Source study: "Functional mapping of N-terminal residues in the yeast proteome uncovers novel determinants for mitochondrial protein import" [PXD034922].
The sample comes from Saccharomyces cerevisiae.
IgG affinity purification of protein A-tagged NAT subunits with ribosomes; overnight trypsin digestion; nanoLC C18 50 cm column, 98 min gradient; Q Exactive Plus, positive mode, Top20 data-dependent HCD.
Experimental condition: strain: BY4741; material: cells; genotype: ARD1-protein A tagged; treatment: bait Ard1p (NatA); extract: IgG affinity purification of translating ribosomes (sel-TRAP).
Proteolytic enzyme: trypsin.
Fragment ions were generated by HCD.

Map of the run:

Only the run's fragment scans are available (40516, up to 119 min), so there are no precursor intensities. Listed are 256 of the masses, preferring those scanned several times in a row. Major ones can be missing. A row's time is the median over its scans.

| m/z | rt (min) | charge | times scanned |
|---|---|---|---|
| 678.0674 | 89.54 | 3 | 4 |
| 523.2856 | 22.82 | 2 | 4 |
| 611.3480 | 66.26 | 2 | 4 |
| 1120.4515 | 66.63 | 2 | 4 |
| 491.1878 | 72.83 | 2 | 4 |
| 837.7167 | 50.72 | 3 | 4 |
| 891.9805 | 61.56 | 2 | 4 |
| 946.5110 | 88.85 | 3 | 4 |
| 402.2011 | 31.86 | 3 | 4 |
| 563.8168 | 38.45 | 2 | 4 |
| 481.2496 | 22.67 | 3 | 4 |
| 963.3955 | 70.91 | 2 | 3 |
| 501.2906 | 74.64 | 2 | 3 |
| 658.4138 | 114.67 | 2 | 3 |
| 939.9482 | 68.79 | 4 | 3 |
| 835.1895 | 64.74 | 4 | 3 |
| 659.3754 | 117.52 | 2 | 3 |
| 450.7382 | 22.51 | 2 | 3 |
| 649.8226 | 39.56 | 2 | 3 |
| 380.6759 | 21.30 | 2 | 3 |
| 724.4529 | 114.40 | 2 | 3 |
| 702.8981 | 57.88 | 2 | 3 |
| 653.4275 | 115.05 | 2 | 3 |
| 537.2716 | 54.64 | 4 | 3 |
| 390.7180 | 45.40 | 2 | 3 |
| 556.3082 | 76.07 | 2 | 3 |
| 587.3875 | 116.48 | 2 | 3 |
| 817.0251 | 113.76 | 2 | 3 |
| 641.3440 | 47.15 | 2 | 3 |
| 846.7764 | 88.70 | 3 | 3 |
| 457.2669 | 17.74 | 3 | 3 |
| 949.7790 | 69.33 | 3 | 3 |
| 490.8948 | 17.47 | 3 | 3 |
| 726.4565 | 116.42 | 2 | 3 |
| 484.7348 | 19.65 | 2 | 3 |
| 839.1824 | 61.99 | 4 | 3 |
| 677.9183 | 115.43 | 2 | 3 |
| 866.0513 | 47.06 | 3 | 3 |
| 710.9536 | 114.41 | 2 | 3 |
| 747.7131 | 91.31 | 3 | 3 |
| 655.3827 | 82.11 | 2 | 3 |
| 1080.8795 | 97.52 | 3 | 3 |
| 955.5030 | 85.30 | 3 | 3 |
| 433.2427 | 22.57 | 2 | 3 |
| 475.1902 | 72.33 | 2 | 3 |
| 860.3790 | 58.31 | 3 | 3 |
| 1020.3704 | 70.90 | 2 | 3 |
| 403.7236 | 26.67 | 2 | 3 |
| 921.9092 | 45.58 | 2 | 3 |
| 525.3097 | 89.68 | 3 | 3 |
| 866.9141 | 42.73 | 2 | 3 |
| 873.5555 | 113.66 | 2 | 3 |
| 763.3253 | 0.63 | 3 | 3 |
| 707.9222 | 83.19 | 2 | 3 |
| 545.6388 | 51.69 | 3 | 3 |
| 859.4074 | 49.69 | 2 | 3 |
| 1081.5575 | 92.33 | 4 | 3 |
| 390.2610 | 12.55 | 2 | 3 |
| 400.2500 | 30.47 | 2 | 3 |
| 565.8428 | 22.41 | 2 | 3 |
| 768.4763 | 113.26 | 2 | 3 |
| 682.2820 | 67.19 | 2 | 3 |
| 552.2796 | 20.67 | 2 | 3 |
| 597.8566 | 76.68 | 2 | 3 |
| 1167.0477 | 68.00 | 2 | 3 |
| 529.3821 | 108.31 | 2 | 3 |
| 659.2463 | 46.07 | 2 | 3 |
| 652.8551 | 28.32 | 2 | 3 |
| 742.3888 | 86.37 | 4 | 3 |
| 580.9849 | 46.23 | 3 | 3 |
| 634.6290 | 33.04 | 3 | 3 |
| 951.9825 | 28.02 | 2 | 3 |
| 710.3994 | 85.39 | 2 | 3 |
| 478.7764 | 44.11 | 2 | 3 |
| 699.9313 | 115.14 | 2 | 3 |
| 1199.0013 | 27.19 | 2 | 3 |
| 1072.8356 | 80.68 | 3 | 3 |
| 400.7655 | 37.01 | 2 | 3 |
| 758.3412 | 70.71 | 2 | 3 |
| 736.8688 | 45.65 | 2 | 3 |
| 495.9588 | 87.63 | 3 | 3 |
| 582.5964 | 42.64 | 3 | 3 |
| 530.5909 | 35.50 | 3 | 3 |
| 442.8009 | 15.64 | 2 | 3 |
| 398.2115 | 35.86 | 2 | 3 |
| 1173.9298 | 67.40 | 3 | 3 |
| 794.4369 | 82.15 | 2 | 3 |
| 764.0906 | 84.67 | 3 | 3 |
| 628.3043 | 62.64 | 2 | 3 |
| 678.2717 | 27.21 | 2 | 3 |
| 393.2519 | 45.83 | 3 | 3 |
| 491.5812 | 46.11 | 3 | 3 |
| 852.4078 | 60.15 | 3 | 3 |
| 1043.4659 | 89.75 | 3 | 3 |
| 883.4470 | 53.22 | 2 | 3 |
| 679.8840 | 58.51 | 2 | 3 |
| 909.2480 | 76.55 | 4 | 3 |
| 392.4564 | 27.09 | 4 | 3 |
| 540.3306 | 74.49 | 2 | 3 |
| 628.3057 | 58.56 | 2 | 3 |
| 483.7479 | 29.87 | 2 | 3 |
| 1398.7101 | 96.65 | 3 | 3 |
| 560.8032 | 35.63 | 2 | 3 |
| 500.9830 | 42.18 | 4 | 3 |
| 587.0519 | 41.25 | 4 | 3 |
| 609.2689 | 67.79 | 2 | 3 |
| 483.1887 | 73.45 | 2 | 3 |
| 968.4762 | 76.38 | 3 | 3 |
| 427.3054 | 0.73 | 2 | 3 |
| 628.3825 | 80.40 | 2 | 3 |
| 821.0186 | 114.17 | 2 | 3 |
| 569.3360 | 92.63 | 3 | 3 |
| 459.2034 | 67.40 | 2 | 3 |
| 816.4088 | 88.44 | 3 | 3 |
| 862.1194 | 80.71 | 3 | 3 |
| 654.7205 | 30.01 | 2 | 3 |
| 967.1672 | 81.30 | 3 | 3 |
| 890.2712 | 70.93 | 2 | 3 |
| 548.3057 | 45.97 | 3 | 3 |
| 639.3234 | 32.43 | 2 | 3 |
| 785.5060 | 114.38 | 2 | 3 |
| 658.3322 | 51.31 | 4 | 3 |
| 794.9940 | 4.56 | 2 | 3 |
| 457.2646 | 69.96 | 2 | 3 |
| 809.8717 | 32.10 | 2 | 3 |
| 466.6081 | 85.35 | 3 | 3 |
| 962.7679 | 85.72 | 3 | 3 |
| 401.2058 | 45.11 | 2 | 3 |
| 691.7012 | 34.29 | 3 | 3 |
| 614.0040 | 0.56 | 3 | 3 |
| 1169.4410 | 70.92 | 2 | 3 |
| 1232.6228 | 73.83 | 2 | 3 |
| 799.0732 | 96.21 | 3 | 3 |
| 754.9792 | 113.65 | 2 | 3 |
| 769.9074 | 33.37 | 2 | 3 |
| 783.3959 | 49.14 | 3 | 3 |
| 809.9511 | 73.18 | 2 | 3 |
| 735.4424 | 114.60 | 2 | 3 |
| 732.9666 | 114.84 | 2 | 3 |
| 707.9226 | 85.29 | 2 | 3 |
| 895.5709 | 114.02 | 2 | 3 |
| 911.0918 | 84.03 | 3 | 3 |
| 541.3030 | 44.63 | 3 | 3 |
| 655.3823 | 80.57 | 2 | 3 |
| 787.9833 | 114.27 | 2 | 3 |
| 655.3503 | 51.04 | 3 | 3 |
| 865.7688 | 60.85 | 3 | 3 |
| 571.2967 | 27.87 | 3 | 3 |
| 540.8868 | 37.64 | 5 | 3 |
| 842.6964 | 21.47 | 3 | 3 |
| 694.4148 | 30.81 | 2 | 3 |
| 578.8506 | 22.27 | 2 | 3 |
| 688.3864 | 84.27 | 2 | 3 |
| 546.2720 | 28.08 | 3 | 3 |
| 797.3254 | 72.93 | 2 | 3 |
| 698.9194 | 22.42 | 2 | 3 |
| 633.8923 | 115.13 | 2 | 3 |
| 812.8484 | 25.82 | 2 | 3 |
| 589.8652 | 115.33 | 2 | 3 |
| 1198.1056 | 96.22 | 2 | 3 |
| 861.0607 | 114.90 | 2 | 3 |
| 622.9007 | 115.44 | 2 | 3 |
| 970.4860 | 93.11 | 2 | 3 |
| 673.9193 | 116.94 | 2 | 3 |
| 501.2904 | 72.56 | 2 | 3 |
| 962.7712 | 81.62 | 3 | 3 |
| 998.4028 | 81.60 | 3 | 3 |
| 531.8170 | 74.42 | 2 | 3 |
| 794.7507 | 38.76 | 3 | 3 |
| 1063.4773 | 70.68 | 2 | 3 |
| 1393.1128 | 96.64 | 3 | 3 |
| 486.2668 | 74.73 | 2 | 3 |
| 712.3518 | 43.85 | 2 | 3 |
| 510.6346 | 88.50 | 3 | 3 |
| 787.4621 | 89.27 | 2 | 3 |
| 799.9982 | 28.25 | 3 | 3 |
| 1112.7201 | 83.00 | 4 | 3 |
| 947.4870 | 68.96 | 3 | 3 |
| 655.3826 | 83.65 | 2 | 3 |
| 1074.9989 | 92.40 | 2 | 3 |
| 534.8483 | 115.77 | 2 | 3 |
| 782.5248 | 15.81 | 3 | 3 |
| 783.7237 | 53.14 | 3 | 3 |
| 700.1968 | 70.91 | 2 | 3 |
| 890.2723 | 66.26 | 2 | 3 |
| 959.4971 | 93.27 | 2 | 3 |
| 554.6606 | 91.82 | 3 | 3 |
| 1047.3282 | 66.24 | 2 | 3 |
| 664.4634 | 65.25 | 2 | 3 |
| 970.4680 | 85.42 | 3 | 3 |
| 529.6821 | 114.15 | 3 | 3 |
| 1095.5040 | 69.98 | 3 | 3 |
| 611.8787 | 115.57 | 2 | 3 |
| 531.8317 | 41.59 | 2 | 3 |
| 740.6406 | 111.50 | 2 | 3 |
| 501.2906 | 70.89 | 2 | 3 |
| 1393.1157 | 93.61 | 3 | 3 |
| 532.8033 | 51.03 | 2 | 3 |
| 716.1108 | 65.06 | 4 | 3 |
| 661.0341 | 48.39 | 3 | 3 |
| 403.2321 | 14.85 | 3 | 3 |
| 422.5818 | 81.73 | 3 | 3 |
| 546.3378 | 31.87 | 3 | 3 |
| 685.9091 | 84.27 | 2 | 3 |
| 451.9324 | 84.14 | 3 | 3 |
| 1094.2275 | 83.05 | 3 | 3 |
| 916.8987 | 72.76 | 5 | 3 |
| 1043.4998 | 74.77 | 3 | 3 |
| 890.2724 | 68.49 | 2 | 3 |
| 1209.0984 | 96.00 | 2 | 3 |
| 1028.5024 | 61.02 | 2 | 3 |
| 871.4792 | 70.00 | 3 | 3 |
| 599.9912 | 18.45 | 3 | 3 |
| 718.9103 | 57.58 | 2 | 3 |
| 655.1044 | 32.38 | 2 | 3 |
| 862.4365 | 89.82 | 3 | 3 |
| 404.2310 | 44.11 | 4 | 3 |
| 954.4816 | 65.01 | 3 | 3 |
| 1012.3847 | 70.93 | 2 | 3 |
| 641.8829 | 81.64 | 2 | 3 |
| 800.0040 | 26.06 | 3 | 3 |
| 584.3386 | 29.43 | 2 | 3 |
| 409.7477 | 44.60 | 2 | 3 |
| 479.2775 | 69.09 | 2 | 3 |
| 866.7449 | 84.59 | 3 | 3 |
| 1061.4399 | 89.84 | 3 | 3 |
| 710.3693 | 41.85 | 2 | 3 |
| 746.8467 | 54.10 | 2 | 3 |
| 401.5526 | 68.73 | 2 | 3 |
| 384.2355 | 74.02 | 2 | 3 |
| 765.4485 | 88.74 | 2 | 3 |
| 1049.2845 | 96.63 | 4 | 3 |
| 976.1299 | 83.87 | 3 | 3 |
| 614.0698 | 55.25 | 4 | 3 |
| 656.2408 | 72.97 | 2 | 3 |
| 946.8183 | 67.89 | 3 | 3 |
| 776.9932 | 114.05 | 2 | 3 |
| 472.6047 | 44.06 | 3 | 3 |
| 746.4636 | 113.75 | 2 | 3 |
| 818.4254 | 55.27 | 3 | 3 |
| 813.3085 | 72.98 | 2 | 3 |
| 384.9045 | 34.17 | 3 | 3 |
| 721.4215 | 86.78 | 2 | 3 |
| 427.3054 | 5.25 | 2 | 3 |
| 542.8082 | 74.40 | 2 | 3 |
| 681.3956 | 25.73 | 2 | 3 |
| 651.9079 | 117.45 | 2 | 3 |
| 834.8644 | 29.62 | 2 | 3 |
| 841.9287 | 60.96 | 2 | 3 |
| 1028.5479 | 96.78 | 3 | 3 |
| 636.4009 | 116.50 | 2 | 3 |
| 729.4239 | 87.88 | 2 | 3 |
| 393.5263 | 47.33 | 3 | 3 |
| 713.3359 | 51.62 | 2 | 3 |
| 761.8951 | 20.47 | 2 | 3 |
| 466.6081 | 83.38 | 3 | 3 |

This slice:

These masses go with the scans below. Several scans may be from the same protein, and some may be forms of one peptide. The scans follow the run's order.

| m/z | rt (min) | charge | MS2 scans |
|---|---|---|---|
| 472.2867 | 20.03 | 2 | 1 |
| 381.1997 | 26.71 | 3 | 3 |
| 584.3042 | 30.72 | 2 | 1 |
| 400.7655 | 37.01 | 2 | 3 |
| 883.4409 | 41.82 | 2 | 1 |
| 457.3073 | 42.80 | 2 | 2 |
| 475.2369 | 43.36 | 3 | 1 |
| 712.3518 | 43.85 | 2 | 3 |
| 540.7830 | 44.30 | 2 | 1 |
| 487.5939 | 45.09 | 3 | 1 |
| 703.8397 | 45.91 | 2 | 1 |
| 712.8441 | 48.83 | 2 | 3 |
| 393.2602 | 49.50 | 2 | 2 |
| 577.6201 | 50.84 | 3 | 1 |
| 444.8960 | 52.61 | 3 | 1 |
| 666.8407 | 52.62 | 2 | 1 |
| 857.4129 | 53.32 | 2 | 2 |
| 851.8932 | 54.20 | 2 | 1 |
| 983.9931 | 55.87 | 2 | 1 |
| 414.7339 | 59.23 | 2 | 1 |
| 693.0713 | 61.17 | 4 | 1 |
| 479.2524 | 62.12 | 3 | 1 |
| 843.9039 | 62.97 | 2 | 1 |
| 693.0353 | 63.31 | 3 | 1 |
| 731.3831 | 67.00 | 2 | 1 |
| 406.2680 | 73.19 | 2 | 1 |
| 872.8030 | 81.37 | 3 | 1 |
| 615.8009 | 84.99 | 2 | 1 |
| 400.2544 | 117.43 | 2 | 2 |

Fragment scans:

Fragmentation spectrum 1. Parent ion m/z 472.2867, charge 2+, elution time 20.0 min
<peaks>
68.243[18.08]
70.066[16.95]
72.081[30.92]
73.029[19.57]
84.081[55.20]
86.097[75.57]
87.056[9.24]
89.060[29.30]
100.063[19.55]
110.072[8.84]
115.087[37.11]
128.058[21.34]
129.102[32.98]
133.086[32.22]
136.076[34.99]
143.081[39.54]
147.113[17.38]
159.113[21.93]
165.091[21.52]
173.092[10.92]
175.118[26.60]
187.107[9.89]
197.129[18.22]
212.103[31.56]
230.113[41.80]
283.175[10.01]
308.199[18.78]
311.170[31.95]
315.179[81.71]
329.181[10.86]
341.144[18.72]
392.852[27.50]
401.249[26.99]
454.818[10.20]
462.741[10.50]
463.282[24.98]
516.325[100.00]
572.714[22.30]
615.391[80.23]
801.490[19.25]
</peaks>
Proposed sequence: AASVVGVGKR
Certainty: 0.99
Alternatives: n/a
Protein: Large ribosomal subunit protein eL19A (RPL19A, P0CX82)
Interpreted peaks: y1 at 175.12, y5 at 516.33, y6 at 615.39, y6(2+) at 308.20, y8 at 801.49, y8(2+) at 401.25, b2 at 143.08, b3 at 230.11, b4 at 329.18, b3-H2O at 212.10, b4-H2O at 311.17, a2 at 115.09, precursor-H2O(2+) at 463.28, int(SV-CO) at 159.11, int(SV) at 187.11, V immonium at 72.08, K-NH3 immonium at 84.08

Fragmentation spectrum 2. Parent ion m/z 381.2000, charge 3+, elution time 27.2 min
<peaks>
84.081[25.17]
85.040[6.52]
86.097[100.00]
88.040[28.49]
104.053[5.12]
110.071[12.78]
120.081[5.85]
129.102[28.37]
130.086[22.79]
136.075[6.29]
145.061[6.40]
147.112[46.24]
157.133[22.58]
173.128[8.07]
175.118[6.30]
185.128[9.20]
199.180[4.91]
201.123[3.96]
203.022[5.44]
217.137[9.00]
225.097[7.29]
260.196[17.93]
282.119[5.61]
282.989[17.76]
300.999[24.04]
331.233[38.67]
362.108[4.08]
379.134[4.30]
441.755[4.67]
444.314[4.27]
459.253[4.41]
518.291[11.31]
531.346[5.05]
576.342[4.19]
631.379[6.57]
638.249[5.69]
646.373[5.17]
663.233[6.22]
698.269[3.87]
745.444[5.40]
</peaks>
Proposed sequence: DGSHVDSLALK
Certainty: 0.99
Alternatives: n/a
Protein: N-terminal acetyltransferase A complex subunit NAT1 (NAT1, P12945)
Interpreted peaks: y1 at 147.11, y2 at 260.20, y3 at 331.23, y4 at 444.31, y5 at 531.35, y6 at 646.37, y7 at 745.44, y8(2+) at 441.76, b7 at 698.27, y1-H2O at 129.10, y1-NH3 at 130.09, b4-H2O at 379.13, a1 at 88.04, a2 at 145.06, int(LA-CO) at 157.13, int(SL-CO) at 173.13, int(LA) at 185.13, int(SL) at 201.12, int(SH) at 225.10, int(GSH) at 282.12, K-NH3 immonium at 84.08, L/I immonium at 86.10, H immonium at 110.07

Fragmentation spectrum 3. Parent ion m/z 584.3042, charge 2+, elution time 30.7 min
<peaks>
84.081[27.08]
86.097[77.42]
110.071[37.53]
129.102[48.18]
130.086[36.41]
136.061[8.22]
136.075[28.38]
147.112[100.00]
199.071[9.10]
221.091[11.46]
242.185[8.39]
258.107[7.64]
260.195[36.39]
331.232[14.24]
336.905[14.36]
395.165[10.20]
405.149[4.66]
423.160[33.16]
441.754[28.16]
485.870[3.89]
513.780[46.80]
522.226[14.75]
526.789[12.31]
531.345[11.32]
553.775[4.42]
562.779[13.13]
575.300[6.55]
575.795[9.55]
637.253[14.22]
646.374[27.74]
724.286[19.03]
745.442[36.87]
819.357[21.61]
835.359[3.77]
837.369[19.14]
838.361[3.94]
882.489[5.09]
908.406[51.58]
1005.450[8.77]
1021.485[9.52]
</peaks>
Compared with scan 2, this peptide measures about 26.02 Da heavier. The peaks in common include that scan's y1, y2, y3, y5, y6, y7 and y8(2+). Moved by the same mass: that scan's b7 to 724.29.
Proposed sequence: [Delta:H(2)C(2)]-DGSHVDSLALK
Certainty: 0.80
Alternatives: n/a
Protein: N-terminal acetyltransferase A complex subunit NAT1 (NAT1, P12945), if the peptide is right
Interpreted peaks: y1 at 147.11, y2 at 260.20, y3 at 331.23, y5 at 531.35, y6 at 646.37, y7 at 745.44, y8(2+) at 441.75, y10(2+) at 513.78, b2 at 199.07, b4 at 423.16, b5 at 522.23, b6 at 637.25, b7 at 724.29, b8 at 837.37, b9 at 908.41, b10 at 1021.49, y1-H2O at 129.10, y1-NH3 at 130.09, y2-H2O at 242.19, b4-H2O at 405.15, b8-H2O at 819.36, a3 at 258.11, a4 at 395.17, precursor-H2O(2+) at 575.30, K-NH3 immonium at 84.08, L/I immonium at 86.10, H immonium at 110.07

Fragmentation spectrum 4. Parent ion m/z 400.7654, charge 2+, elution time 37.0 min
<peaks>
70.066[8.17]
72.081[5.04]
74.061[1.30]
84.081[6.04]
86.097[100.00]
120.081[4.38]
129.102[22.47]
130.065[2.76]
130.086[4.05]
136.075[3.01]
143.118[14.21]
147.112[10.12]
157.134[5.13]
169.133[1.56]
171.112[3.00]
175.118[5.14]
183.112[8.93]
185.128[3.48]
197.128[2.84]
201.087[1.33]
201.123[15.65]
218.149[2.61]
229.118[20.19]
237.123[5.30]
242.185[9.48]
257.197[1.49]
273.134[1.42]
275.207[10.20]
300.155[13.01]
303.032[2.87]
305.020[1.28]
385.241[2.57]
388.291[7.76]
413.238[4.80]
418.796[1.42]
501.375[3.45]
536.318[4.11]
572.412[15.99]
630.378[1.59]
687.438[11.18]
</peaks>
Proposed sequence: LDAILKK
Certainty: 0.80
Alternatives: DLALLKK (0.15)
Protein: N-terminal acetyltransferase A complex subunit NAT1 (NAT1, P12945) (or a close relative), if the peptide is right
Interpreted peaks under the best match: y1 at 147.11, y2 at 275.21, y3 at 388.29, y4 at 501.38, y5 at 572.41, y6 at 687.44, b2 at 229.12, b3 at 300.16, b4 at 413.24, y1-H2O at 129.10, y1-NH3 at 130.09, y2-H2O at 257.20, a2 at 201.12, a4 at 385.24, int(AI-CO) at 157.13, int(AI) at 185.13, int(LK) at 242.19, K-NH3 immonium at 84.08, L/I immonium at 86.10

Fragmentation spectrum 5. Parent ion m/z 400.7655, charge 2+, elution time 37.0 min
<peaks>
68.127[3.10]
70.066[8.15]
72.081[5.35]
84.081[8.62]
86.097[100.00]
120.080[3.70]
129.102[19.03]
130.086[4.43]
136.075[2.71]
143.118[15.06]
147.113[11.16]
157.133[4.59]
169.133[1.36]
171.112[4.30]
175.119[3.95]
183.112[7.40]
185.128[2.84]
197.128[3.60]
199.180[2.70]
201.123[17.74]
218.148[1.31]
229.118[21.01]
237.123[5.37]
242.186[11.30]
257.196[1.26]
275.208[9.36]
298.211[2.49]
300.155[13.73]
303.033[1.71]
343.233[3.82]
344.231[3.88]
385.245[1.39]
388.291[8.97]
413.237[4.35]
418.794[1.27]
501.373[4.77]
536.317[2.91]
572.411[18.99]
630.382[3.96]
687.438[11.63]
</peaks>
Proposed sequence: LDAILKK
Certainty: 0.80
Alternatives: DLALLKK (0.15)
Protein: N-terminal acetyltransferase A complex subunit NAT1 (NAT1, P12945) (or a close relative), if the peptide is right
Interpreted peaks under the best match: y1 at 147.11, y2 at 275.21, y3 at 388.29, y4 at 501.37, y5 at 572.41, y6 at 687.44, b2 at 229.12, b3 at 300.16, b4 at 413.24, y1-H2O at 129.10, y1-NH3 at 130.09, y2-H2O at 257.20, a2 at 201.12, a4 at 385.25, int(AI-CO) at 157.13, int(AI) at 185.13, int(LK) at 242.19, int(AIL) at 298.21, K-NH3 immonium at 84.08, L/I immonium at 86.10

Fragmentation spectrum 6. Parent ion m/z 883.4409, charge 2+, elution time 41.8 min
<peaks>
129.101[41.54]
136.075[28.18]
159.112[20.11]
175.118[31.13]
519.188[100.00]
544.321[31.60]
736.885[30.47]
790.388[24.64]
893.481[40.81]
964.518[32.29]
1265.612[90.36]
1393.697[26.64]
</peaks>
Proposed sequence: SVGEKDDAASYVANAIR
Certainty: 0.90
Alternatives: n/a
Protein: N-terminal acetyltransferase A complex subunit NAT1 (NAT1, P12945)
Interpreted peaks: y1 at 175.12, y5 at 544.32, y8 at 893.48, y9 at 964.52, y12 at 1265.61, y13 at 1393.70, y15(2+) at 790.39, a2 at 159.11, Y immonium at 136.08

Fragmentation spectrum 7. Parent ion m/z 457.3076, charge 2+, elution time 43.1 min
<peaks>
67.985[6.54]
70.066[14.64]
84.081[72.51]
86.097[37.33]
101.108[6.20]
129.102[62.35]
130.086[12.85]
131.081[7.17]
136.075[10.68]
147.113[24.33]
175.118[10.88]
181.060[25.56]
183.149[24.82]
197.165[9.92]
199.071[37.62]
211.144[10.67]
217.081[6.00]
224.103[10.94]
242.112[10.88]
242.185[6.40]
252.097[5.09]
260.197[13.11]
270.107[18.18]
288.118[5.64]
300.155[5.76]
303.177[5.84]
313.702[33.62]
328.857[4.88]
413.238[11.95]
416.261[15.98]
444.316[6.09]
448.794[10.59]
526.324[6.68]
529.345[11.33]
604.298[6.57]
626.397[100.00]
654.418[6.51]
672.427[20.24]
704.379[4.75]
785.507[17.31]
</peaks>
Proposed sequence: KLLDAILK
Certainty: 0.99
Alternatives: n/a
Protein: N-terminal acetyltransferase A complex subunit NAT1 (NAT1, P12945)
Interpreted peaks: y1 at 147.11, y2 at 260.20, y4 at 444.32, y6 at 672.43, y7 at 785.51, b2 at 242.19, b6 at 654.42, y1-H2O at 129.10, y1-NH3 at 130.09, a1 at 101.11, precursor-NH3(2+) at 448.79, int(LDA) at 300.16, int(LLDA) at 413.24, K-NH3 immonium at 84.08, L/I immonium at 86.10

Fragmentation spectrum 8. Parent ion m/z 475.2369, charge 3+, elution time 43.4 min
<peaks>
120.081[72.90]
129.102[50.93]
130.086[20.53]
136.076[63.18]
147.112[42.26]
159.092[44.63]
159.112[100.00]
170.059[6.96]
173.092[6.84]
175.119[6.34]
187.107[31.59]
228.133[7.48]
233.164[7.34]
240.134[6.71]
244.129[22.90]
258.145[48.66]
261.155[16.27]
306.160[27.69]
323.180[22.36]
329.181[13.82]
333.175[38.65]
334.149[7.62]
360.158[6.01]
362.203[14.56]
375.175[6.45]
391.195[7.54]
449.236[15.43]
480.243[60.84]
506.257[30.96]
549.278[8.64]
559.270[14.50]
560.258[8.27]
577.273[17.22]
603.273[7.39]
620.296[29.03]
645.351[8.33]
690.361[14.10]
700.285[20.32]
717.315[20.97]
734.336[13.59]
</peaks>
Proposed sequence: WFTAALNNGSTNK
Certainty: 0.99
Alternatives: n/a
Protein: N-terminal acetyltransferase A complex subunit NAT1 (NAT1, P12945)
Interpreted peaks: y1 at 147.11, y2 at 261.16, y3 at 362.20, y4 at 449.24, y5 at 506.26, y6 at 620.30, y7 at 734.34, b2 at 334.15, b5 at 577.27, b6 at 690.36, y1-H2O at 129.10, y1-NH3 at 130.09, y2-NH3 at 244.13, y3-NH3(2+) at 173.09, y6-NH3 at 603.27, y7-NH3 at 717.32, b5-H2O at 559.27, a2 at 306.16, a5 at 549.28, int(LN) at 228.13, int(FTAA) at 391.20, F immonium at 120.08, W immonium at 159.09

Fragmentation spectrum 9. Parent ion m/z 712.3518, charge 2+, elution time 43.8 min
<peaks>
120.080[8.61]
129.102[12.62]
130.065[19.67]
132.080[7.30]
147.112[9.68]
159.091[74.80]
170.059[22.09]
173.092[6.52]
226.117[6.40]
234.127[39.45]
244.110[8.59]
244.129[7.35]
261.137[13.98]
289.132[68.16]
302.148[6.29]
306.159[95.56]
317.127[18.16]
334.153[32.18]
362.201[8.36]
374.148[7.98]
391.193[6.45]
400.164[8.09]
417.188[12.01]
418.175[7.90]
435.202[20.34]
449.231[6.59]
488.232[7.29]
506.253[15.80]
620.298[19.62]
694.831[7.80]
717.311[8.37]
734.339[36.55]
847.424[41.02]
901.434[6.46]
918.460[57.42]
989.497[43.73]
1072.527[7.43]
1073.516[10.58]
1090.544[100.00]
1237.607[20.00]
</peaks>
The same neutral mass as scan 8, in a different charge state and at about the same time. Shared peaks include scan 8's b2, y1, y3, y4, y5, y6 and y7.
Proposed sequence: WFTAALNNGSTNK
Certainty: 0.99
Alternatives: n/a
Protein: N-terminal acetyltransferase A complex subunit NAT1 (NAT1, P12945)
Interpreted peaks: y1 at 147.11, y3 at 362.20, y4 at 449.23, y5 at 506.25, y6 at 620.30, y7 at 734.34, y8 at 847.42, y10 at 989.50, y11 at 1090.54, y12 at 1237.61, b2 at 334.15, b3 at 435.20, y1-H2O at 129.10, y2-NH3 at 244.13, y7-NH3 at 717.31, y11-H2O at 1072.53, y11-NH3 at 1073.52, b3-H2O at 417.19, b4-H2O at 488.23, a2 at 306.16, int(TA) at 173.09, int(FTAA) at 391.19, F immonium at 120.08, W immonium at 159.09

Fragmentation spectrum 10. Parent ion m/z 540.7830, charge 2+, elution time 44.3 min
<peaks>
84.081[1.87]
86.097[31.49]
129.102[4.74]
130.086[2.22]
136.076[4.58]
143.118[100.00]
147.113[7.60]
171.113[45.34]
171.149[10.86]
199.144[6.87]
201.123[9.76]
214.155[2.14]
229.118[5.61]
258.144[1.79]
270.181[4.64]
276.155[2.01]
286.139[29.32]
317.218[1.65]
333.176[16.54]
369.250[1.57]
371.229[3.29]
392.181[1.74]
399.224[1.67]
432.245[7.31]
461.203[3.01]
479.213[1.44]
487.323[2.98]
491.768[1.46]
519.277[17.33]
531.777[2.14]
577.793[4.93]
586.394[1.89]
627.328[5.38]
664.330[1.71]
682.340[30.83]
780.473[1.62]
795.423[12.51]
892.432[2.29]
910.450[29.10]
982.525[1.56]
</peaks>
Proposed sequence: GLDLYSVGEK
Certainty: 0.99
Alternatives: n/a
Protein: N-terminal acetyltransferase A complex subunit NAT1 (NAT1, P12945)
Interpreted peaks: y1 at 147.11, y2 at 276.16, y3 at 333.18, y4 at 432.25, y5 at 519.28, y6 at 682.34, y7 at 795.42, y8 at 910.45, b2 at 171.11, b3 at 286.14, b4 at 399.22, y1-H2O at 129.10, y1-NH3 at 130.09, y6-H2O at 664.33, y8-H2O at 892.43, a2 at 143.12, a3 at 258.14, a4 at 371.23, precursor-H2O(2+) at 531.78, int(LD-CO) at 201.12, int(LD) at 229.12, int(DLY) at 392.18, int(DLYS) at 479.21, K-NH3 immonium at 84.08, L/I immonium at 86.10, Y immonium at 136.08

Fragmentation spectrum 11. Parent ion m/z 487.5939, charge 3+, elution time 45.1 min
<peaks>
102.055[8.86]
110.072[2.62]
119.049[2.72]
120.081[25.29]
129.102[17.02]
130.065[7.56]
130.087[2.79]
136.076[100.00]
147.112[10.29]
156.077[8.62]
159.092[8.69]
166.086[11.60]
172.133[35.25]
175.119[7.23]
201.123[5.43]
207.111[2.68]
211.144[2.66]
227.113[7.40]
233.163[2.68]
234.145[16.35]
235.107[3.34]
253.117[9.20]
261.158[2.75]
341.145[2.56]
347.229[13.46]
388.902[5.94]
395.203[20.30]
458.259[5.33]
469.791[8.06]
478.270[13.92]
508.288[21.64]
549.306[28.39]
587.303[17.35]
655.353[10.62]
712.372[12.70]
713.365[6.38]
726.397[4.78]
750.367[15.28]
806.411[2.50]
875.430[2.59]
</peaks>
Proposed sequence: KKYWEAFLGYR
Certainty: 0.99
Alternatives: n/a
Protein: N-terminal acetyltransferase A complex subunit NAT1 (NAT1, P12945)
Interpreted peaks: y1 at 175.12, y3 at 395.20, y4 at 508.29, y5 at 655.35, y6 at 726.40, b2(2+) at 129.10, b6 at 806.41, int(FL-CO) at 233.16, int(FL) at 261.16, E immonium at 102.06, F immonium at 120.08, Y immonium at 136.08, W immonium at 159.09

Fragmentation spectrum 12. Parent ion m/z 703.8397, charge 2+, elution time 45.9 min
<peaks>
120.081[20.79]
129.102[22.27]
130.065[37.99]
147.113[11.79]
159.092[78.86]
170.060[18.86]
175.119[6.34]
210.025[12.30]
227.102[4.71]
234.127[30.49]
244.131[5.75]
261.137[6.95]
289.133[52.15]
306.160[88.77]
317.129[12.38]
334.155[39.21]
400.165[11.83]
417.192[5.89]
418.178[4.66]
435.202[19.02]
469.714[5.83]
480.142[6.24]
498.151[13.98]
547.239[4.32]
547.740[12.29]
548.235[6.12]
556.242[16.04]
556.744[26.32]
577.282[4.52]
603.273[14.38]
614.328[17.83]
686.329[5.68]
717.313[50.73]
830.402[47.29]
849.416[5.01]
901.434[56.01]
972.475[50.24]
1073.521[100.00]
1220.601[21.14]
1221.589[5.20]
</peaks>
Against scan 8, this peptide measures about 17.02 Da lighter. Shared peaks include scan 8's b2, b5 and y1. Shifted by that mass: scan 8's y2 to 244.13, y6 to 603.27, y7 to 717.31.
Proposed sequence: WFTAALNNGSTN[Ammonia-loss]K
Certainty: 0.65
Alternatives: WFTAALNN[Ammonia-loss]GSTNK (0.10)
Protein: N-terminal acetyltransferase A complex subunit NAT1 (NAT1, P12945), if the peptide is right
Interpreted peaks under the best match: y1 at 147.11, y2 at 244.13, y6 at 603.27, y7 at 717.31, y8 at 830.40, y9 at 901.43, y10 at 972.48, y11 at 1073.52, y12 at 1220.60, b2 at 334.16, b3 at 435.20, b5 at 577.28, y1-H2O at 129.10, y2-NH3 at 227.10, b3-H2O at 417.19, a2 at 306.16, F immonium at 120.08, W immonium at 159.09

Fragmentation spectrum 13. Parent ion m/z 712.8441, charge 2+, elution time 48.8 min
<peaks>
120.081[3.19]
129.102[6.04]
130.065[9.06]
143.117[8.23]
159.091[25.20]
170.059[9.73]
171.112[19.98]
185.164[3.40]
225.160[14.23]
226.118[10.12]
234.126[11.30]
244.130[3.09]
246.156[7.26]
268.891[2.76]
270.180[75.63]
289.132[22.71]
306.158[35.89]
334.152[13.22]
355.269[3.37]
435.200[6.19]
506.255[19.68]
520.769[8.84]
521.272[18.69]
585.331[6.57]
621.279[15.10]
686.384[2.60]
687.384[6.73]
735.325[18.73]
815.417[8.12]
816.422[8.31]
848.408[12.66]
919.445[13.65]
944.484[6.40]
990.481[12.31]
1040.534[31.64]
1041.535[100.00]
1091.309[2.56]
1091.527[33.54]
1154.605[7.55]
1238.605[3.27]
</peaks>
Relative to scan 9, the neutral mass is about 0.98 Da heavier. Shared peaks include scan 9's b2, b3 and y5. Shifted by that mass: that scan's y6 to 621.28, y7 to 735.33, y8 to 848.41, y10 to 990.48, y11 to 1091.53.
Proposed sequence: WFTAALNN[Deamidated]GSTNK
Certainty: 0.98
Alternatives: n/a
Protein: N-terminal acetyltransferase A complex subunit NAT1 (NAT1, P12945)
Interpreted peaks: y5 at 506.26, y6 at 621.28, y7 at 735.33, y8 at 848.41, y10 at 990.48, y11 at 1091.53, y12 at 1238.61, b2 at 334.15, b3 at 435.20, y1-H2O at 129.10, y2-NH3 at 244.13, a2 at 306.16, F immonium at 120.08, W immonium at 159.09

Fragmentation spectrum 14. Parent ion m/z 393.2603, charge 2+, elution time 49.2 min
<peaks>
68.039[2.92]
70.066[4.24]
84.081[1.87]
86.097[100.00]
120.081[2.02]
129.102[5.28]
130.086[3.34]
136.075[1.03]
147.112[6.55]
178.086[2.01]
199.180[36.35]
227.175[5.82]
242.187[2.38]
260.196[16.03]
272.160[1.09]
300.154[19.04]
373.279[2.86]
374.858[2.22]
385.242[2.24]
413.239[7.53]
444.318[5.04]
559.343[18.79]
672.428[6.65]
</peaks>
Relative to scan 7, this peptide measures about 128.09 Da lighter. Shared peaks include that scan's y1, y2, y4 and y6.
Proposed sequence: LLDAILK
Certainty: 0.98
Alternatives: n/a
Protein: N-terminal acetyltransferase A complex subunit NAT1 (NAT1, P12945)
Interpreted peaks: y1 at 147.11, y2 at 260.20, y3 at 373.28, y4 at 444.32, y5 at 559.34, y6 at 672.43, b2 at 227.18, b4 at 413.24, y1-H2O at 129.10, y1-NH3 at 130.09, y2-H2O at 242.19, a2 at 199.18, a4 at 385.24, int(LDA) at 300.15, K-NH3 immonium at 84.08, L/I immonium at 86.10

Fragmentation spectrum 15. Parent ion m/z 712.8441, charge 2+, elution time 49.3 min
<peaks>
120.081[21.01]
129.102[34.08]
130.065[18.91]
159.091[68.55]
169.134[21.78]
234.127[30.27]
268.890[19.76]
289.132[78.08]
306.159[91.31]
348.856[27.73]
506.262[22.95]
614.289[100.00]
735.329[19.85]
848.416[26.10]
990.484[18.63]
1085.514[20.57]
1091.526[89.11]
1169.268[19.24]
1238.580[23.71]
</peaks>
The same precursor as scan 13. Recurring here: that scan's y5, y7, y8, y10, y11 and y12.
Proposed sequence: WFTAALNN[Deamidated]GSTNK
Certainty: 0.90
Alternatives: WFTAALN[Deamidated]NGSTNK (0.05)
Protein: N-terminal acetyltransferase A complex subunit NAT1 (NAT1, P12945)
Interpreted peaks under the best match: y5 at 506.26, y7 at 735.33, y8 at 848.42, y10 at 990.48, y11 at 1091.53, y12 at 1238.58, y1-H2O at 129.10, a2 at 306.16, F immonium at 120.08, W immonium at 159.09

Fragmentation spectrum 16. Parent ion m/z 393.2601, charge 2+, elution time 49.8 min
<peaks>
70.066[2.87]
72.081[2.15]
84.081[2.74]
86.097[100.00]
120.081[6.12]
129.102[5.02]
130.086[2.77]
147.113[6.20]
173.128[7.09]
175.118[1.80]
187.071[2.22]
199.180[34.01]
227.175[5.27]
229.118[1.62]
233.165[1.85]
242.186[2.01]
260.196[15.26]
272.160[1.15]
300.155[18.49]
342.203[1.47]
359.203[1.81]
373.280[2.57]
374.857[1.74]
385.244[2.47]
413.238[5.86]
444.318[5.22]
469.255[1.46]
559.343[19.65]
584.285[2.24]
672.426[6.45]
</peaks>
The same precursor as scan 14. Recurring here: scan 14's b2, b4, y1, y2, y3, y4, y5 and y6.
Proposed sequence: LLDAILK
Certainty: 0.99
Alternatives: n/a
Protein: N-terminal acetyltransferase A complex subunit NAT1 (NAT1, P12945)
Interpreted peaks: y1 at 147.11, y2 at 260.20, y3 at 373.28, y4 at 444.32, y5 at 559.34, y6 at 672.43, b2 at 227.18, b3 at 342.20, b4 at 413.24, y1-H2O at 129.10, y1-NH3 at 130.09, y2-H2O at 242.19, a2 at 199.18, a4 at 385.24, int(DA) at 187.07, int(LD) at 229.12, int(LDA) at 300.16, K-NH3 immonium at 84.08, L/I immonium at 86.10

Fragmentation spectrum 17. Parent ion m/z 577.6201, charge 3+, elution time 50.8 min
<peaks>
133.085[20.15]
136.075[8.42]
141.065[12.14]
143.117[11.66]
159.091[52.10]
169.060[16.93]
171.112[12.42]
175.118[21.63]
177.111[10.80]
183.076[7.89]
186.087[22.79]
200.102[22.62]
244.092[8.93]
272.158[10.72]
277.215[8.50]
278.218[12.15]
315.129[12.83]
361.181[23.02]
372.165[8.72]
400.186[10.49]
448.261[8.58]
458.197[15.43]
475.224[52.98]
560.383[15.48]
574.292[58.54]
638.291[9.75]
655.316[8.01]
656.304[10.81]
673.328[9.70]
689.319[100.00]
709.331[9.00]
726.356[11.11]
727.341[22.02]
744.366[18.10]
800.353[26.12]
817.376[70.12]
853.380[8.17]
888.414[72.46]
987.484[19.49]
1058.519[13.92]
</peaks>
Proposed sequence: ANWTSLAVAQDVNGER
Certainty: 0.99
Alternatives: n/a
Protein: N-terminal acetyltransferase A complex subunit NAT1 (NAT1, P12945)
Interpreted peaks: y1 at 175.12, y3 at 361.18, y4 at 475.22, y5 at 574.29, y6 at 689.32, y7 at 817.38, y8 at 888.41, y9 at 987.48, y10 at 1058.52, b2 at 186.09, b3 at 372.17, b6 at 673.33, b7 at 744.37, y4-NH3 at 458.20, y7-NH3 at 800.35, y7-H2O(2+) at 400.19, b2-NH3 at 169.06, b6-H2O at 655.32, b6-NH3 at 656.30, b7-H2O at 726.36, b7-NH3 at 727.34, int(AV-CO) at 143.12, int(AV) at 171.11, int(AQ) at 200.10, int(QD) at 244.09, int(SLA) at 272.16, int(AQD) at 315.13, W immonium at 159.09

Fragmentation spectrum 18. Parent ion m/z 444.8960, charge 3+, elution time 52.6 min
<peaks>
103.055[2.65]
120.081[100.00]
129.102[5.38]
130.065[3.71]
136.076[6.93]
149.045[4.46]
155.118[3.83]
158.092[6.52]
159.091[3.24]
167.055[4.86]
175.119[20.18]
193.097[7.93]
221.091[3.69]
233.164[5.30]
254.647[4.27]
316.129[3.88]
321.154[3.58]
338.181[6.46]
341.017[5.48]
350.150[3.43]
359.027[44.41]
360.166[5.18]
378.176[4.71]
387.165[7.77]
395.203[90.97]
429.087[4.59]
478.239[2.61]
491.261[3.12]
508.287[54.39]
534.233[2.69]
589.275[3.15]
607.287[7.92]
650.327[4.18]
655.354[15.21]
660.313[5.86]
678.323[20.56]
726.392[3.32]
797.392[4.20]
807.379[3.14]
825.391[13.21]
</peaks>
Against scan 11, this peptide measures about 128.09 Da lighter. The peaks in common include that scan's y1, y3, y4, y5 and y6. Moved by the same mass: that scan's b6 to 678.32 (b5 here).
Proposed sequence: KYWEAFLGYR
Certainty: 0.99
Alternatives: n/a
Protein: N-terminal acetyltransferase A complex subunit NAT1 (NAT1, P12945)
Interpreted peaks: y1 at 175.12, y2 at 338.18, y3 at 395.20, y4 at 508.29, y4(2+) at 254.65, y5 at 655.35, y6 at 726.39, b3 at 478.24, b4 at 607.29, b5 at 678.32, b6 at 825.39, y1-NH3 at 158.09, y2-NH3 at 321.15, y3-NH3 at 378.18, y4-NH3 at 491.26, b4-H2O at 589.28, b5-H2O at 660.31, b6-H2O at 807.38, a5 at 650.33, a6 at 797.39, int(GY-CO) at 193.10, int(GY) at 221.09, int(WE) at 316.13, int(YW) at 350.15, int(WEA) at 387.17, int(WEAF) at 534.23, F immonium at 120.08, Y immonium at 136.08, W immonium at 159.09

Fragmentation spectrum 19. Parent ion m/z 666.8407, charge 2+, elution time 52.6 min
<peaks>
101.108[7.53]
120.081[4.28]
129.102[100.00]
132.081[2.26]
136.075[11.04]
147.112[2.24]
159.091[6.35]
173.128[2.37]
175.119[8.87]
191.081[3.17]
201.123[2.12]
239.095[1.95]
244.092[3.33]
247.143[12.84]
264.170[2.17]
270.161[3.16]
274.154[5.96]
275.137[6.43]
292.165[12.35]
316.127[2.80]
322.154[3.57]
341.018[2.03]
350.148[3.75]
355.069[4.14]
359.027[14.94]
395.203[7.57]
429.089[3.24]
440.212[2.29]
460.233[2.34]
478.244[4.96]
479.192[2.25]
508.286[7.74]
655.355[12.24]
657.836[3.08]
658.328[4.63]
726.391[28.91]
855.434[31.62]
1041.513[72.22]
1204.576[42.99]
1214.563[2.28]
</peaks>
The same neutral mass as scan 18, in a different charge state and at about the same time. Recurring here: scan 18's b3, y1, y3, y4, y5 and y6.
Proposed sequence: KYWEAFLGYR
Certainty: 0.99
Alternatives: n/a
Protein: N-terminal acetyltransferase A complex subunit NAT1 (NAT1, P12945)
Interpreted peaks: y1 at 175.12, y3 at 395.20, y4 at 508.29, y5 at 655.36, y6 at 726.39, y7 at 855.43, y8 at 1041.51, y9 at 1204.58, b2 at 292.17, b3 at 478.24, b2-H2O at 274.15, b2-NH3 at 275.14, b3-H2O at 460.23, a1 at 101.11, a2 at 264.17, precursor-H2O(2+) at 657.84, precursor-NH3(2+) at 658.33, int(WE) at 316.13, int(YW-CO) at 322.15, int(YW) at 350.15, int(YWE) at 479.19, F immonium at 120.08, Y immonium at 136.08, W immonium at 159.09

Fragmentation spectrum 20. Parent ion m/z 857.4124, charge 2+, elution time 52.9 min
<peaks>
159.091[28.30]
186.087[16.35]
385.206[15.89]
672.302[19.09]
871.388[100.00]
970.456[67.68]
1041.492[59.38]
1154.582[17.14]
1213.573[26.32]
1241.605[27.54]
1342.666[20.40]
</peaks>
Relative to scan 17, the neutral mass is about 17.03 Da lighter. Recurring here: that scan's b2. Shifted by that mass: that scan's y6 to 672.30, y8 to 871.39, y9 to 970.46, y10 to 1041.49.
Proposed sequence: ANWTSLAVAQDVN[Ammonia-loss]GER
Certainty: 0.65
Alternatives: n/a
Protein: N-terminal acetyltransferase A complex subunit NAT1 (NAT1, P12945), if the peptide is right
Interpreted peaks: y6 at 672.30, y8 at 871.39, y9 at 970.46, y10 at 1041.49, y11 at 1154.58, y12 at 1241.61, y13 at 1342.67, b2 at 186.09, W immonium at 159.09

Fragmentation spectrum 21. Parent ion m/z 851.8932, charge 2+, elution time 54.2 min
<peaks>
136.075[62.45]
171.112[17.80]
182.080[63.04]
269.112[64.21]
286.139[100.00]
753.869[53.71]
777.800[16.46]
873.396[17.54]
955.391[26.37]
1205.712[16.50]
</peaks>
Relative to scan 10, this peptide measures about 622.22 Da heavier. Recurring here: scan 10's b2 and b3. Shifted by that mass: that scan's y3 to 955.39 (y9 here).
Proposed sequence: GLDLYSVGEKDDAASY
Certainty: 0.90
Alternatives: n/a
Protein: N-terminal acetyltransferase A complex subunit NAT1 (NAT1, P12945)
Interpreted peaks: y1 at 182.08, y2 at 269.11, y9 at 955.39, b2 at 171.11, b3 at 286.14, Y immonium at 136.08

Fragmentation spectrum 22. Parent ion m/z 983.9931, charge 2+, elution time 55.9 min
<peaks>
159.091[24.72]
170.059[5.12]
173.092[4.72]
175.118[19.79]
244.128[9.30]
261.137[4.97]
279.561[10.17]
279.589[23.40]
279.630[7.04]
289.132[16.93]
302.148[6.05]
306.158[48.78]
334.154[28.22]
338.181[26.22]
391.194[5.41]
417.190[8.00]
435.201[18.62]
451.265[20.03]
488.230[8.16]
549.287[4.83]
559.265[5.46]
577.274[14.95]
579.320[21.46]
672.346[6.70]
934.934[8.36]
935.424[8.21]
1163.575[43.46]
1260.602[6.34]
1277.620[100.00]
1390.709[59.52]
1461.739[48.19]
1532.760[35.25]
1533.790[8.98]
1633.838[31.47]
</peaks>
Proposed sequence: WFTAALNN[Ammonia-loss]GSTNKQIYR
Certainty: 0.50
Alternatives: WFTAALNNGSTN[Ammonia-loss]KQIYR (0.15)
Protein: N-terminal acetyltransferase A complex subunit NAT1 (NAT1, P12945), if the peptide is right
Interpreted peaks under the best match: y1 at 175.12, y2 at 338.18, y3 at 451.27, y4 at 579.32, y10 at 1163.58, y11 at 1277.62, y12 at 1390.71, y13 at 1461.74, b2 at 334.15, b3 at 435.20, b5 at 577.27, y11-NH3 at 1260.60, b3-H2O at 417.19, b4-H2O at 488.23, b5-H2O at 559.27, b6-H2O at 672.35, a2 at 306.16, int(TA) at 173.09, int(TAA) at 244.13, int(FTAA) at 391.19, W immonium at 159.09

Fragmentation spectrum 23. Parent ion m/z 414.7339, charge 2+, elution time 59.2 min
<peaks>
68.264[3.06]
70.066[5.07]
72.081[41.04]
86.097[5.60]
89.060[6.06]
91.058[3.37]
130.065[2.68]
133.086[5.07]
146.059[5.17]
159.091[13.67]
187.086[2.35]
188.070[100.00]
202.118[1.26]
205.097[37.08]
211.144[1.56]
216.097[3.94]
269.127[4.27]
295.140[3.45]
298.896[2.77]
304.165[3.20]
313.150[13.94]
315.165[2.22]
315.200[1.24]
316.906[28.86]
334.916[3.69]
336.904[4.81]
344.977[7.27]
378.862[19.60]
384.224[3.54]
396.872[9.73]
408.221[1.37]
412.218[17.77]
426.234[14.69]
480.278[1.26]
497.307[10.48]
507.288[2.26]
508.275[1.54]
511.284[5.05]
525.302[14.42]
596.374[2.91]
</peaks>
Proposed sequence: LPSQVVW
Certainty: 0.95
Alternatives: n/a
Protein: Large ribosomal subunit protein eL19A (RPL19A, P0CX82)
Interpreted peaks: y1 at 205.10, y2 at 304.17, b2 at 211.14, b4 at 426.23, b5 at 525.30, y1-H2O at 187.09, b4-H2O at 408.22, b5-H2O at 507.29, b5-NH3 at 508.28, a5 at 497.31, int(PSQ-H2O) at 295.14, int(PSQ) at 313.15, int(SQV) at 315.17, int(PSQV) at 412.22, int(PSQVV) at 511.28, P immonium at 70.07, V immonium at 72.08, L/I immonium at 86.10, W immonium at 159.09

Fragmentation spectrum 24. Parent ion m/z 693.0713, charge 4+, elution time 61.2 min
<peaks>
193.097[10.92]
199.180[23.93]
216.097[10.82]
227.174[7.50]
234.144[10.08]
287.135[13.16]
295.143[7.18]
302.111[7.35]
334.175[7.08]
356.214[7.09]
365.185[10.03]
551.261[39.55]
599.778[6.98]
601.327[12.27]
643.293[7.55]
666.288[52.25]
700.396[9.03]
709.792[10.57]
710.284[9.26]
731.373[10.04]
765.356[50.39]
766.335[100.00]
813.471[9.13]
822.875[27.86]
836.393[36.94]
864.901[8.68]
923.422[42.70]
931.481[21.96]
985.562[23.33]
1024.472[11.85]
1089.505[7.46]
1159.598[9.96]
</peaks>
Proposed sequence: IGYFTQHHVDSMDLTTSAVDWMSK
Certainty: 0.99
Alternatives: n/a
Protein: Protein GCN20 (GCN20, P43535)
Interpreted peaks: y2 at 234.14, y3 at 365.19, y4 at 551.26, y5 at 666.29, y6 at 765.36, y7 at 836.39, y8 at 923.42, y9 at 1024.47, b3 at 334.18, b10(2+) at 599.78, b11(2+) at 643.29, b13(2+) at 766.34, b14(2+) at 822.88, int(DW) at 302.11

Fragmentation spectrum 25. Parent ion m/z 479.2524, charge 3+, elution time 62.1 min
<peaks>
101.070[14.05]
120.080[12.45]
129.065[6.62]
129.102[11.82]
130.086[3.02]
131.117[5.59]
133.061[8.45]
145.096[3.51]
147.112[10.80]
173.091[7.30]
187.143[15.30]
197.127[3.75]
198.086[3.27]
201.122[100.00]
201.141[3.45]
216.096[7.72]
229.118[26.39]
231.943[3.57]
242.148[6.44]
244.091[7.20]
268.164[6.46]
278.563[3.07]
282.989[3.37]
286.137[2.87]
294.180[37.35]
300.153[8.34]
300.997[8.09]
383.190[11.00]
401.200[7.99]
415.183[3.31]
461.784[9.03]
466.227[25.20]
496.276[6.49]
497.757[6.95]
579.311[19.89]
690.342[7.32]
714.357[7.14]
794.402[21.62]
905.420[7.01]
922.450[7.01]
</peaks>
Proposed sequence: DLATLQSQIGDFK
Certainty: 0.99
Alternatives: n/a
Protein: N-terminal acetyltransferase A complex subunit NAT1 (NAT1, P12945)
Interpreted peaks: y1 at 147.11, y2 at 294.18, y4 at 466.23, y5 at 579.31, y7 at 794.40, y8 at 922.45, b2 at 229.12, b3 at 300.15, b4 at 401.20, y1-H2O at 129.10, y1-NH3 at 130.09, y6-NH3 at 690.34, b4-H2O at 383.19, b5-H2O at 496.28, a2 at 201.12, int(AT-CO) at 145.10, int(AT) at 173.09, int(QS-H2O) at 198.09, int(QS) at 216.10, int(LQ) at 242.15, int(IGD) at 286.14, Q immonium at 101.07, F immonium at 120.08

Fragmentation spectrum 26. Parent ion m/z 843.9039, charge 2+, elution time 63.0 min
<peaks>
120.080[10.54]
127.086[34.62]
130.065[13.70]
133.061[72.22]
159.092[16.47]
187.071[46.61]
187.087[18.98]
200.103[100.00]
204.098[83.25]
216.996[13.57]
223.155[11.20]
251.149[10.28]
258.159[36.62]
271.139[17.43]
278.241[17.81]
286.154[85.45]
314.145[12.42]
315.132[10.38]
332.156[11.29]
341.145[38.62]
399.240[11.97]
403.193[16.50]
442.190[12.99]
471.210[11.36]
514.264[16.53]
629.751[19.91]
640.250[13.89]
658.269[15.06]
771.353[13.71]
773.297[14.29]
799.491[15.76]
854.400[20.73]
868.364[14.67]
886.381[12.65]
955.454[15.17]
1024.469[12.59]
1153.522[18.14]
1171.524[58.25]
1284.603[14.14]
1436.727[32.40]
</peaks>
Proposed sequence: VWLDPNETSEIAQAN
Certainty: 0.99
Alternatives: n/a
Protein: Large ribosomal subunit protein eL19A (RPL19A, P0CX82)
Interpreted peaks: y1 at 133.06, y2 at 204.10, y3 at 332.16, y4 at 403.19, b2 at 286.15, b3 at 399.24, b4 at 514.26, b7 at 854.40, b8 at 955.45, b10 at 1171.52, b11 at 1284.60, y2-NH3 at 187.07, y3-H2O at 314.15, y3-NH3 at 315.13, b9-H2O at 1024.47, b10-H2O at 1153.52, a2 at 258.16, int(AQ) at 200.10, int(AQA) at 271.14, int(PNE) at 341.15, int(PNET) at 442.19, int(PNETSE) at 658.27, W immonium at 159.09

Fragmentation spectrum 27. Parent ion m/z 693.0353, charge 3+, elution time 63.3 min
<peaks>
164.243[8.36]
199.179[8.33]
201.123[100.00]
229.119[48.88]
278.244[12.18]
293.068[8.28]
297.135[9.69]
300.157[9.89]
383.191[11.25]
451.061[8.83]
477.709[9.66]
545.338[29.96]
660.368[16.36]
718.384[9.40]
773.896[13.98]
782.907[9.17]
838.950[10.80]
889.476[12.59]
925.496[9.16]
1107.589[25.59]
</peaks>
Against scan 25, the neutral mass is about 641.35 Da heavier. Recurring here: scan 25's b2 and b3. Shifted by that mass: that scan's y4 to 1107.59 (y10 here).
Proposed sequence: DLATLQSQIGDFKN[Deamidated]ALVSR
Certainty: 0.90
Alternatives: n/a
Protein: N-terminal acetyltransferase A complex subunit NAT1 (NAT1, P12945)
Interpreted peaks: y5 at 545.34, y6 at 660.37, y10 at 1107.59, y13(2+) at 718.38, y15(2+) at 838.95, y16(2+) at 889.48, b2 at 229.12, b3 at 300.16, y14-NH3(2+) at 773.90, b4-H2O at 383.19, a2 at 201.12

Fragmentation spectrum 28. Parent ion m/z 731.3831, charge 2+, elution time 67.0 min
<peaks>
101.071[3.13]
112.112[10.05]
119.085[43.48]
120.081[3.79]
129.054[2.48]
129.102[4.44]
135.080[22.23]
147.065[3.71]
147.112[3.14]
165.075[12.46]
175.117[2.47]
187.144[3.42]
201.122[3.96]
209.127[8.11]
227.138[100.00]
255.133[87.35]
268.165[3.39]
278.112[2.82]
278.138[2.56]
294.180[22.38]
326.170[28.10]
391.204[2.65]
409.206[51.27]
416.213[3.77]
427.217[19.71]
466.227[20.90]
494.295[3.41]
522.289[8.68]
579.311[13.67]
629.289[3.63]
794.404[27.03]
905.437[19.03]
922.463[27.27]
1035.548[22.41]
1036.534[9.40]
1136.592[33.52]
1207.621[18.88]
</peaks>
Compared with scan 25, the neutral mass is about 26.02 Da heavier. Shared peaks include scan 25's y1, y2, y4, y5, y7 and y8. Shifted by that mass: scan 25's b2 to 255.13, b3 to 326.17, b4 to 427.22.
Proposed sequence: [Delta:H(2)C(2)]-DLATLQSQIGDFK
Certainty: 0.80
Alternatives: n/a
Protein: N-terminal acetyltransferase A complex subunit NAT1 (NAT1, P12945), if the peptide is right
Interpreted peaks: y1 at 147.11, y2 at 294.18, y3 at 409.21, y4 at 466.23, y5 at 579.31, y7 at 794.40, y8 at 922.46, y9 at 1035.55, y10 at 1136.59, y11 at 1207.62, b2 at 255.13, b3 at 326.17, b4 at 427.22, y1-H2O at 129.10, y8-NH3 at 905.44, b5-H2O at 522.29, b10-NH3 at 1036.53, a2 at 227.14, Q immonium at 101.07, F immonium at 120.08

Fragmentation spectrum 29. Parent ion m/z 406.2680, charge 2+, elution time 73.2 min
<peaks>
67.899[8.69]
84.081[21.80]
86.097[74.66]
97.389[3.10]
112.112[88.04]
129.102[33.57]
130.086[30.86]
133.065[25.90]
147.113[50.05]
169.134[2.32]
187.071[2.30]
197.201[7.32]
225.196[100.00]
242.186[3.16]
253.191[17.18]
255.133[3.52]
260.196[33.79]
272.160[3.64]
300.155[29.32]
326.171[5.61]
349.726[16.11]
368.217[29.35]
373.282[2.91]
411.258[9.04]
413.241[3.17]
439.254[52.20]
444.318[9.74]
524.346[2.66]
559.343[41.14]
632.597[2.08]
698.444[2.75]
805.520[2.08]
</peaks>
Proposed sequence: unassigned

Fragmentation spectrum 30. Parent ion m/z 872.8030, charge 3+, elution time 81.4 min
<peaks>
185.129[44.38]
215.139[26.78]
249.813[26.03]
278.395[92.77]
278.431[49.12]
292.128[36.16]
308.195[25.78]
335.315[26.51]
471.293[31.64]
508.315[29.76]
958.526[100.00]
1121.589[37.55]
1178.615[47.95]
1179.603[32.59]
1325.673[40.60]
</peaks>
Proposed sequence: LSPPIIQLQDVSFGYDENNLLLK
Certainty: 0.60
Alternatives: n/a
Protein: Protein GCN20 (GCN20, P43535), if the peptide is right
Interpreted peaks: y8 at 958.53, y9 at 1121.59, y10 at 1178.62, y11 at 1325.67, b5 at 508.32, int(SFG) at 292.13

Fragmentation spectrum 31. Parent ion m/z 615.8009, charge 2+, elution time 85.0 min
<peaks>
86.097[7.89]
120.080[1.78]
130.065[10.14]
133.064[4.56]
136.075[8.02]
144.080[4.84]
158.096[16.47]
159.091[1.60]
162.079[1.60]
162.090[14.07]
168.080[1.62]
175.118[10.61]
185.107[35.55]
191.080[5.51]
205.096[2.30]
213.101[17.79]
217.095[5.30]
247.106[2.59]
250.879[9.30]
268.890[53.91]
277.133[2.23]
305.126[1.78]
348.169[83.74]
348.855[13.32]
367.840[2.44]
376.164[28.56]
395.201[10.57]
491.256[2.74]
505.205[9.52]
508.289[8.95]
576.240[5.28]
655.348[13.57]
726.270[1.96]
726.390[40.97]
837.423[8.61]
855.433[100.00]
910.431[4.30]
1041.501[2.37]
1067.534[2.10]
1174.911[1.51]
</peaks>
Compared with scan 18, the neutral mass is about 102.08 Da lighter. The peaks in common include that scan's y1, y3, y4, y5 and y6. Shifted by that mass: scan 18's b3 to 376.16 (b2 here), b4 to 505.21 (b3 here), b5 to 576.24 (b4 here).
Proposed sequence: [Delta:H(2)C(2)]-YWEAFLGYR
Certainty: 0.85
Alternatives: n/a
Protein: N-terminal acetyltransferase A complex subunit NAT1 (NAT1, P12945)
Interpreted peaks: y1 at 175.12, y3 at 395.20, y4 at 508.29, y5 at 655.35, y6 at 726.39, y7 at 855.43, y8 at 1041.50, b2 at 376.16, b3 at 505.21, b4 at 576.24, y4-NH3 at 491.26, y7-H2O at 837.42, a1 at 162.09, a2 at 348.17, L/I immonium at 86.10, F immonium at 120.08, Y immonium at 136.08, W immonium at 159.09

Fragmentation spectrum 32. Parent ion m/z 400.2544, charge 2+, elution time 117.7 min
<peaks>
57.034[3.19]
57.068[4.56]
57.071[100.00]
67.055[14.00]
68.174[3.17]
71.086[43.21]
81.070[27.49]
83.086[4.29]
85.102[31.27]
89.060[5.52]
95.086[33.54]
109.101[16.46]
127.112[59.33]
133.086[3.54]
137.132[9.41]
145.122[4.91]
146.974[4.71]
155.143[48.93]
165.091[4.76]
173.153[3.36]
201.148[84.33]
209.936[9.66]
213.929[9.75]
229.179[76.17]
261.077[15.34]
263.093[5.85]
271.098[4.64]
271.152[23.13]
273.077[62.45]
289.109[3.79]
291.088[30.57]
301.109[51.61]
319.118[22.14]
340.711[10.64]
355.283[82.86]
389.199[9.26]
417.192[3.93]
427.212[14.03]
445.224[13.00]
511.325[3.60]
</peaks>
Proposed sequence: unassigned

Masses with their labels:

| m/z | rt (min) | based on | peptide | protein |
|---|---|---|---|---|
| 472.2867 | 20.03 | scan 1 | AASVVGVGKR | RPL19A |
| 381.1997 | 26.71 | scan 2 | DGSHVDSLALK | NAT1 |
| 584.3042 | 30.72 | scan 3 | [Delta:H(2)C(2)]-DGSHVDSLALK (uncertain) | NAT1, if the peptide is right |
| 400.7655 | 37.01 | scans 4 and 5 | LDAILKK (uncertain) | NAT1 (or a close relative), if the peptide is right |
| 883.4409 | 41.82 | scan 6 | SVGEKDDAASYVANAIR | NAT1 |
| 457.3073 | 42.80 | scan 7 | KLLDAILK | NAT1 |
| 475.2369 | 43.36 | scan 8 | WFTAALNNGSTNK | NAT1 |
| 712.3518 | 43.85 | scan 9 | WFTAALNNGSTNK | NAT1 |
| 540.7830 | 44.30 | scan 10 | GLDLYSVGEK | NAT1 |
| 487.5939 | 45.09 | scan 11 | KKYWEAFLGYR | NAT1 |
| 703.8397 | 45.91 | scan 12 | WFTAALNNGSTN[Ammonia-loss]K (uncertain) | NAT1, if the peptide is right |
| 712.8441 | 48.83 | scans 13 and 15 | WFTAALNN[Deamidated]GSTNK | NAT1 |
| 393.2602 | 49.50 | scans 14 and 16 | LLDAILK | NAT1 |
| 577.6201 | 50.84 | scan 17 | ANWTSLAVAQDVNGER | NAT1 |
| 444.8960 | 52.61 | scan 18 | KYWEAFLGYR | NAT1 |
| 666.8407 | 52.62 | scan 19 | KYWEAFLGYR | NAT1 |
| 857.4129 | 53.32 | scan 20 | ANWTSLAVAQDVN[Ammonia-loss]GER (uncertain) | NAT1, if the peptide is right |
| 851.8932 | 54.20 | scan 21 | GLDLYSVGEKDDAASY | NAT1 |
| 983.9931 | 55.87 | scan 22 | WFTAALNN[Ammonia-loss]GSTNKQIYR (only a guess) | NAT1, if the peptide is right |
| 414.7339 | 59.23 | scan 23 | LPSQVVW | RPL19A |
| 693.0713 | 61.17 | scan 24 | IGYFTQHHVDSMDLTTSAVDWMSK | GCN20 |
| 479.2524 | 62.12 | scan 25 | DLATLQSQIGDFK | NAT1 |
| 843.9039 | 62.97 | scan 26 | VWLDPNETSEIAQAN | RPL19A |
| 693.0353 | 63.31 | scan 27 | DLATLQSQIGDFKN[Deamidated]ALVSR | NAT1 |
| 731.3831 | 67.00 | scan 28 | [Delta:H(2)C(2)]-DLATLQSQIGDFK (uncertain) | NAT1, if the peptide is right |
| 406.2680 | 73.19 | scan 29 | unassigned | - |
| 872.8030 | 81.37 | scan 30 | LSPPIIQLQDVSFGYDENNLLLK (uncertain) | GCN20, if the peptide is right |
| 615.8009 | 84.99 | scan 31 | [Delta:H(2)C(2)]-YWEAFLGYR | NAT1 |
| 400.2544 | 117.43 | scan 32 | unassigned | - |

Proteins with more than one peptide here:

- Scans 1, 23 and 26: 3 peptides of Large ribosomal subunit protein eL19A (RPL19A, P0CX82). These scans cover residues 11-20, 22-36 and 89-95 of its 189 residues.
- Scans 2, 6, 7, 8, 9, 10, 11, 13, 14, 15, 16, 17, 18, 19, 21, 25, 27 and 31: 13 peptides of N-terminal acetyltransferase A complex subunit NAT1 (NAT1, P12945). These scans cover residues 41-48, 50-82, 113-125 and 130-175 of its 854 residues. Scans 3, 4, 5, 12, 20, 22 and 28 may belong here too.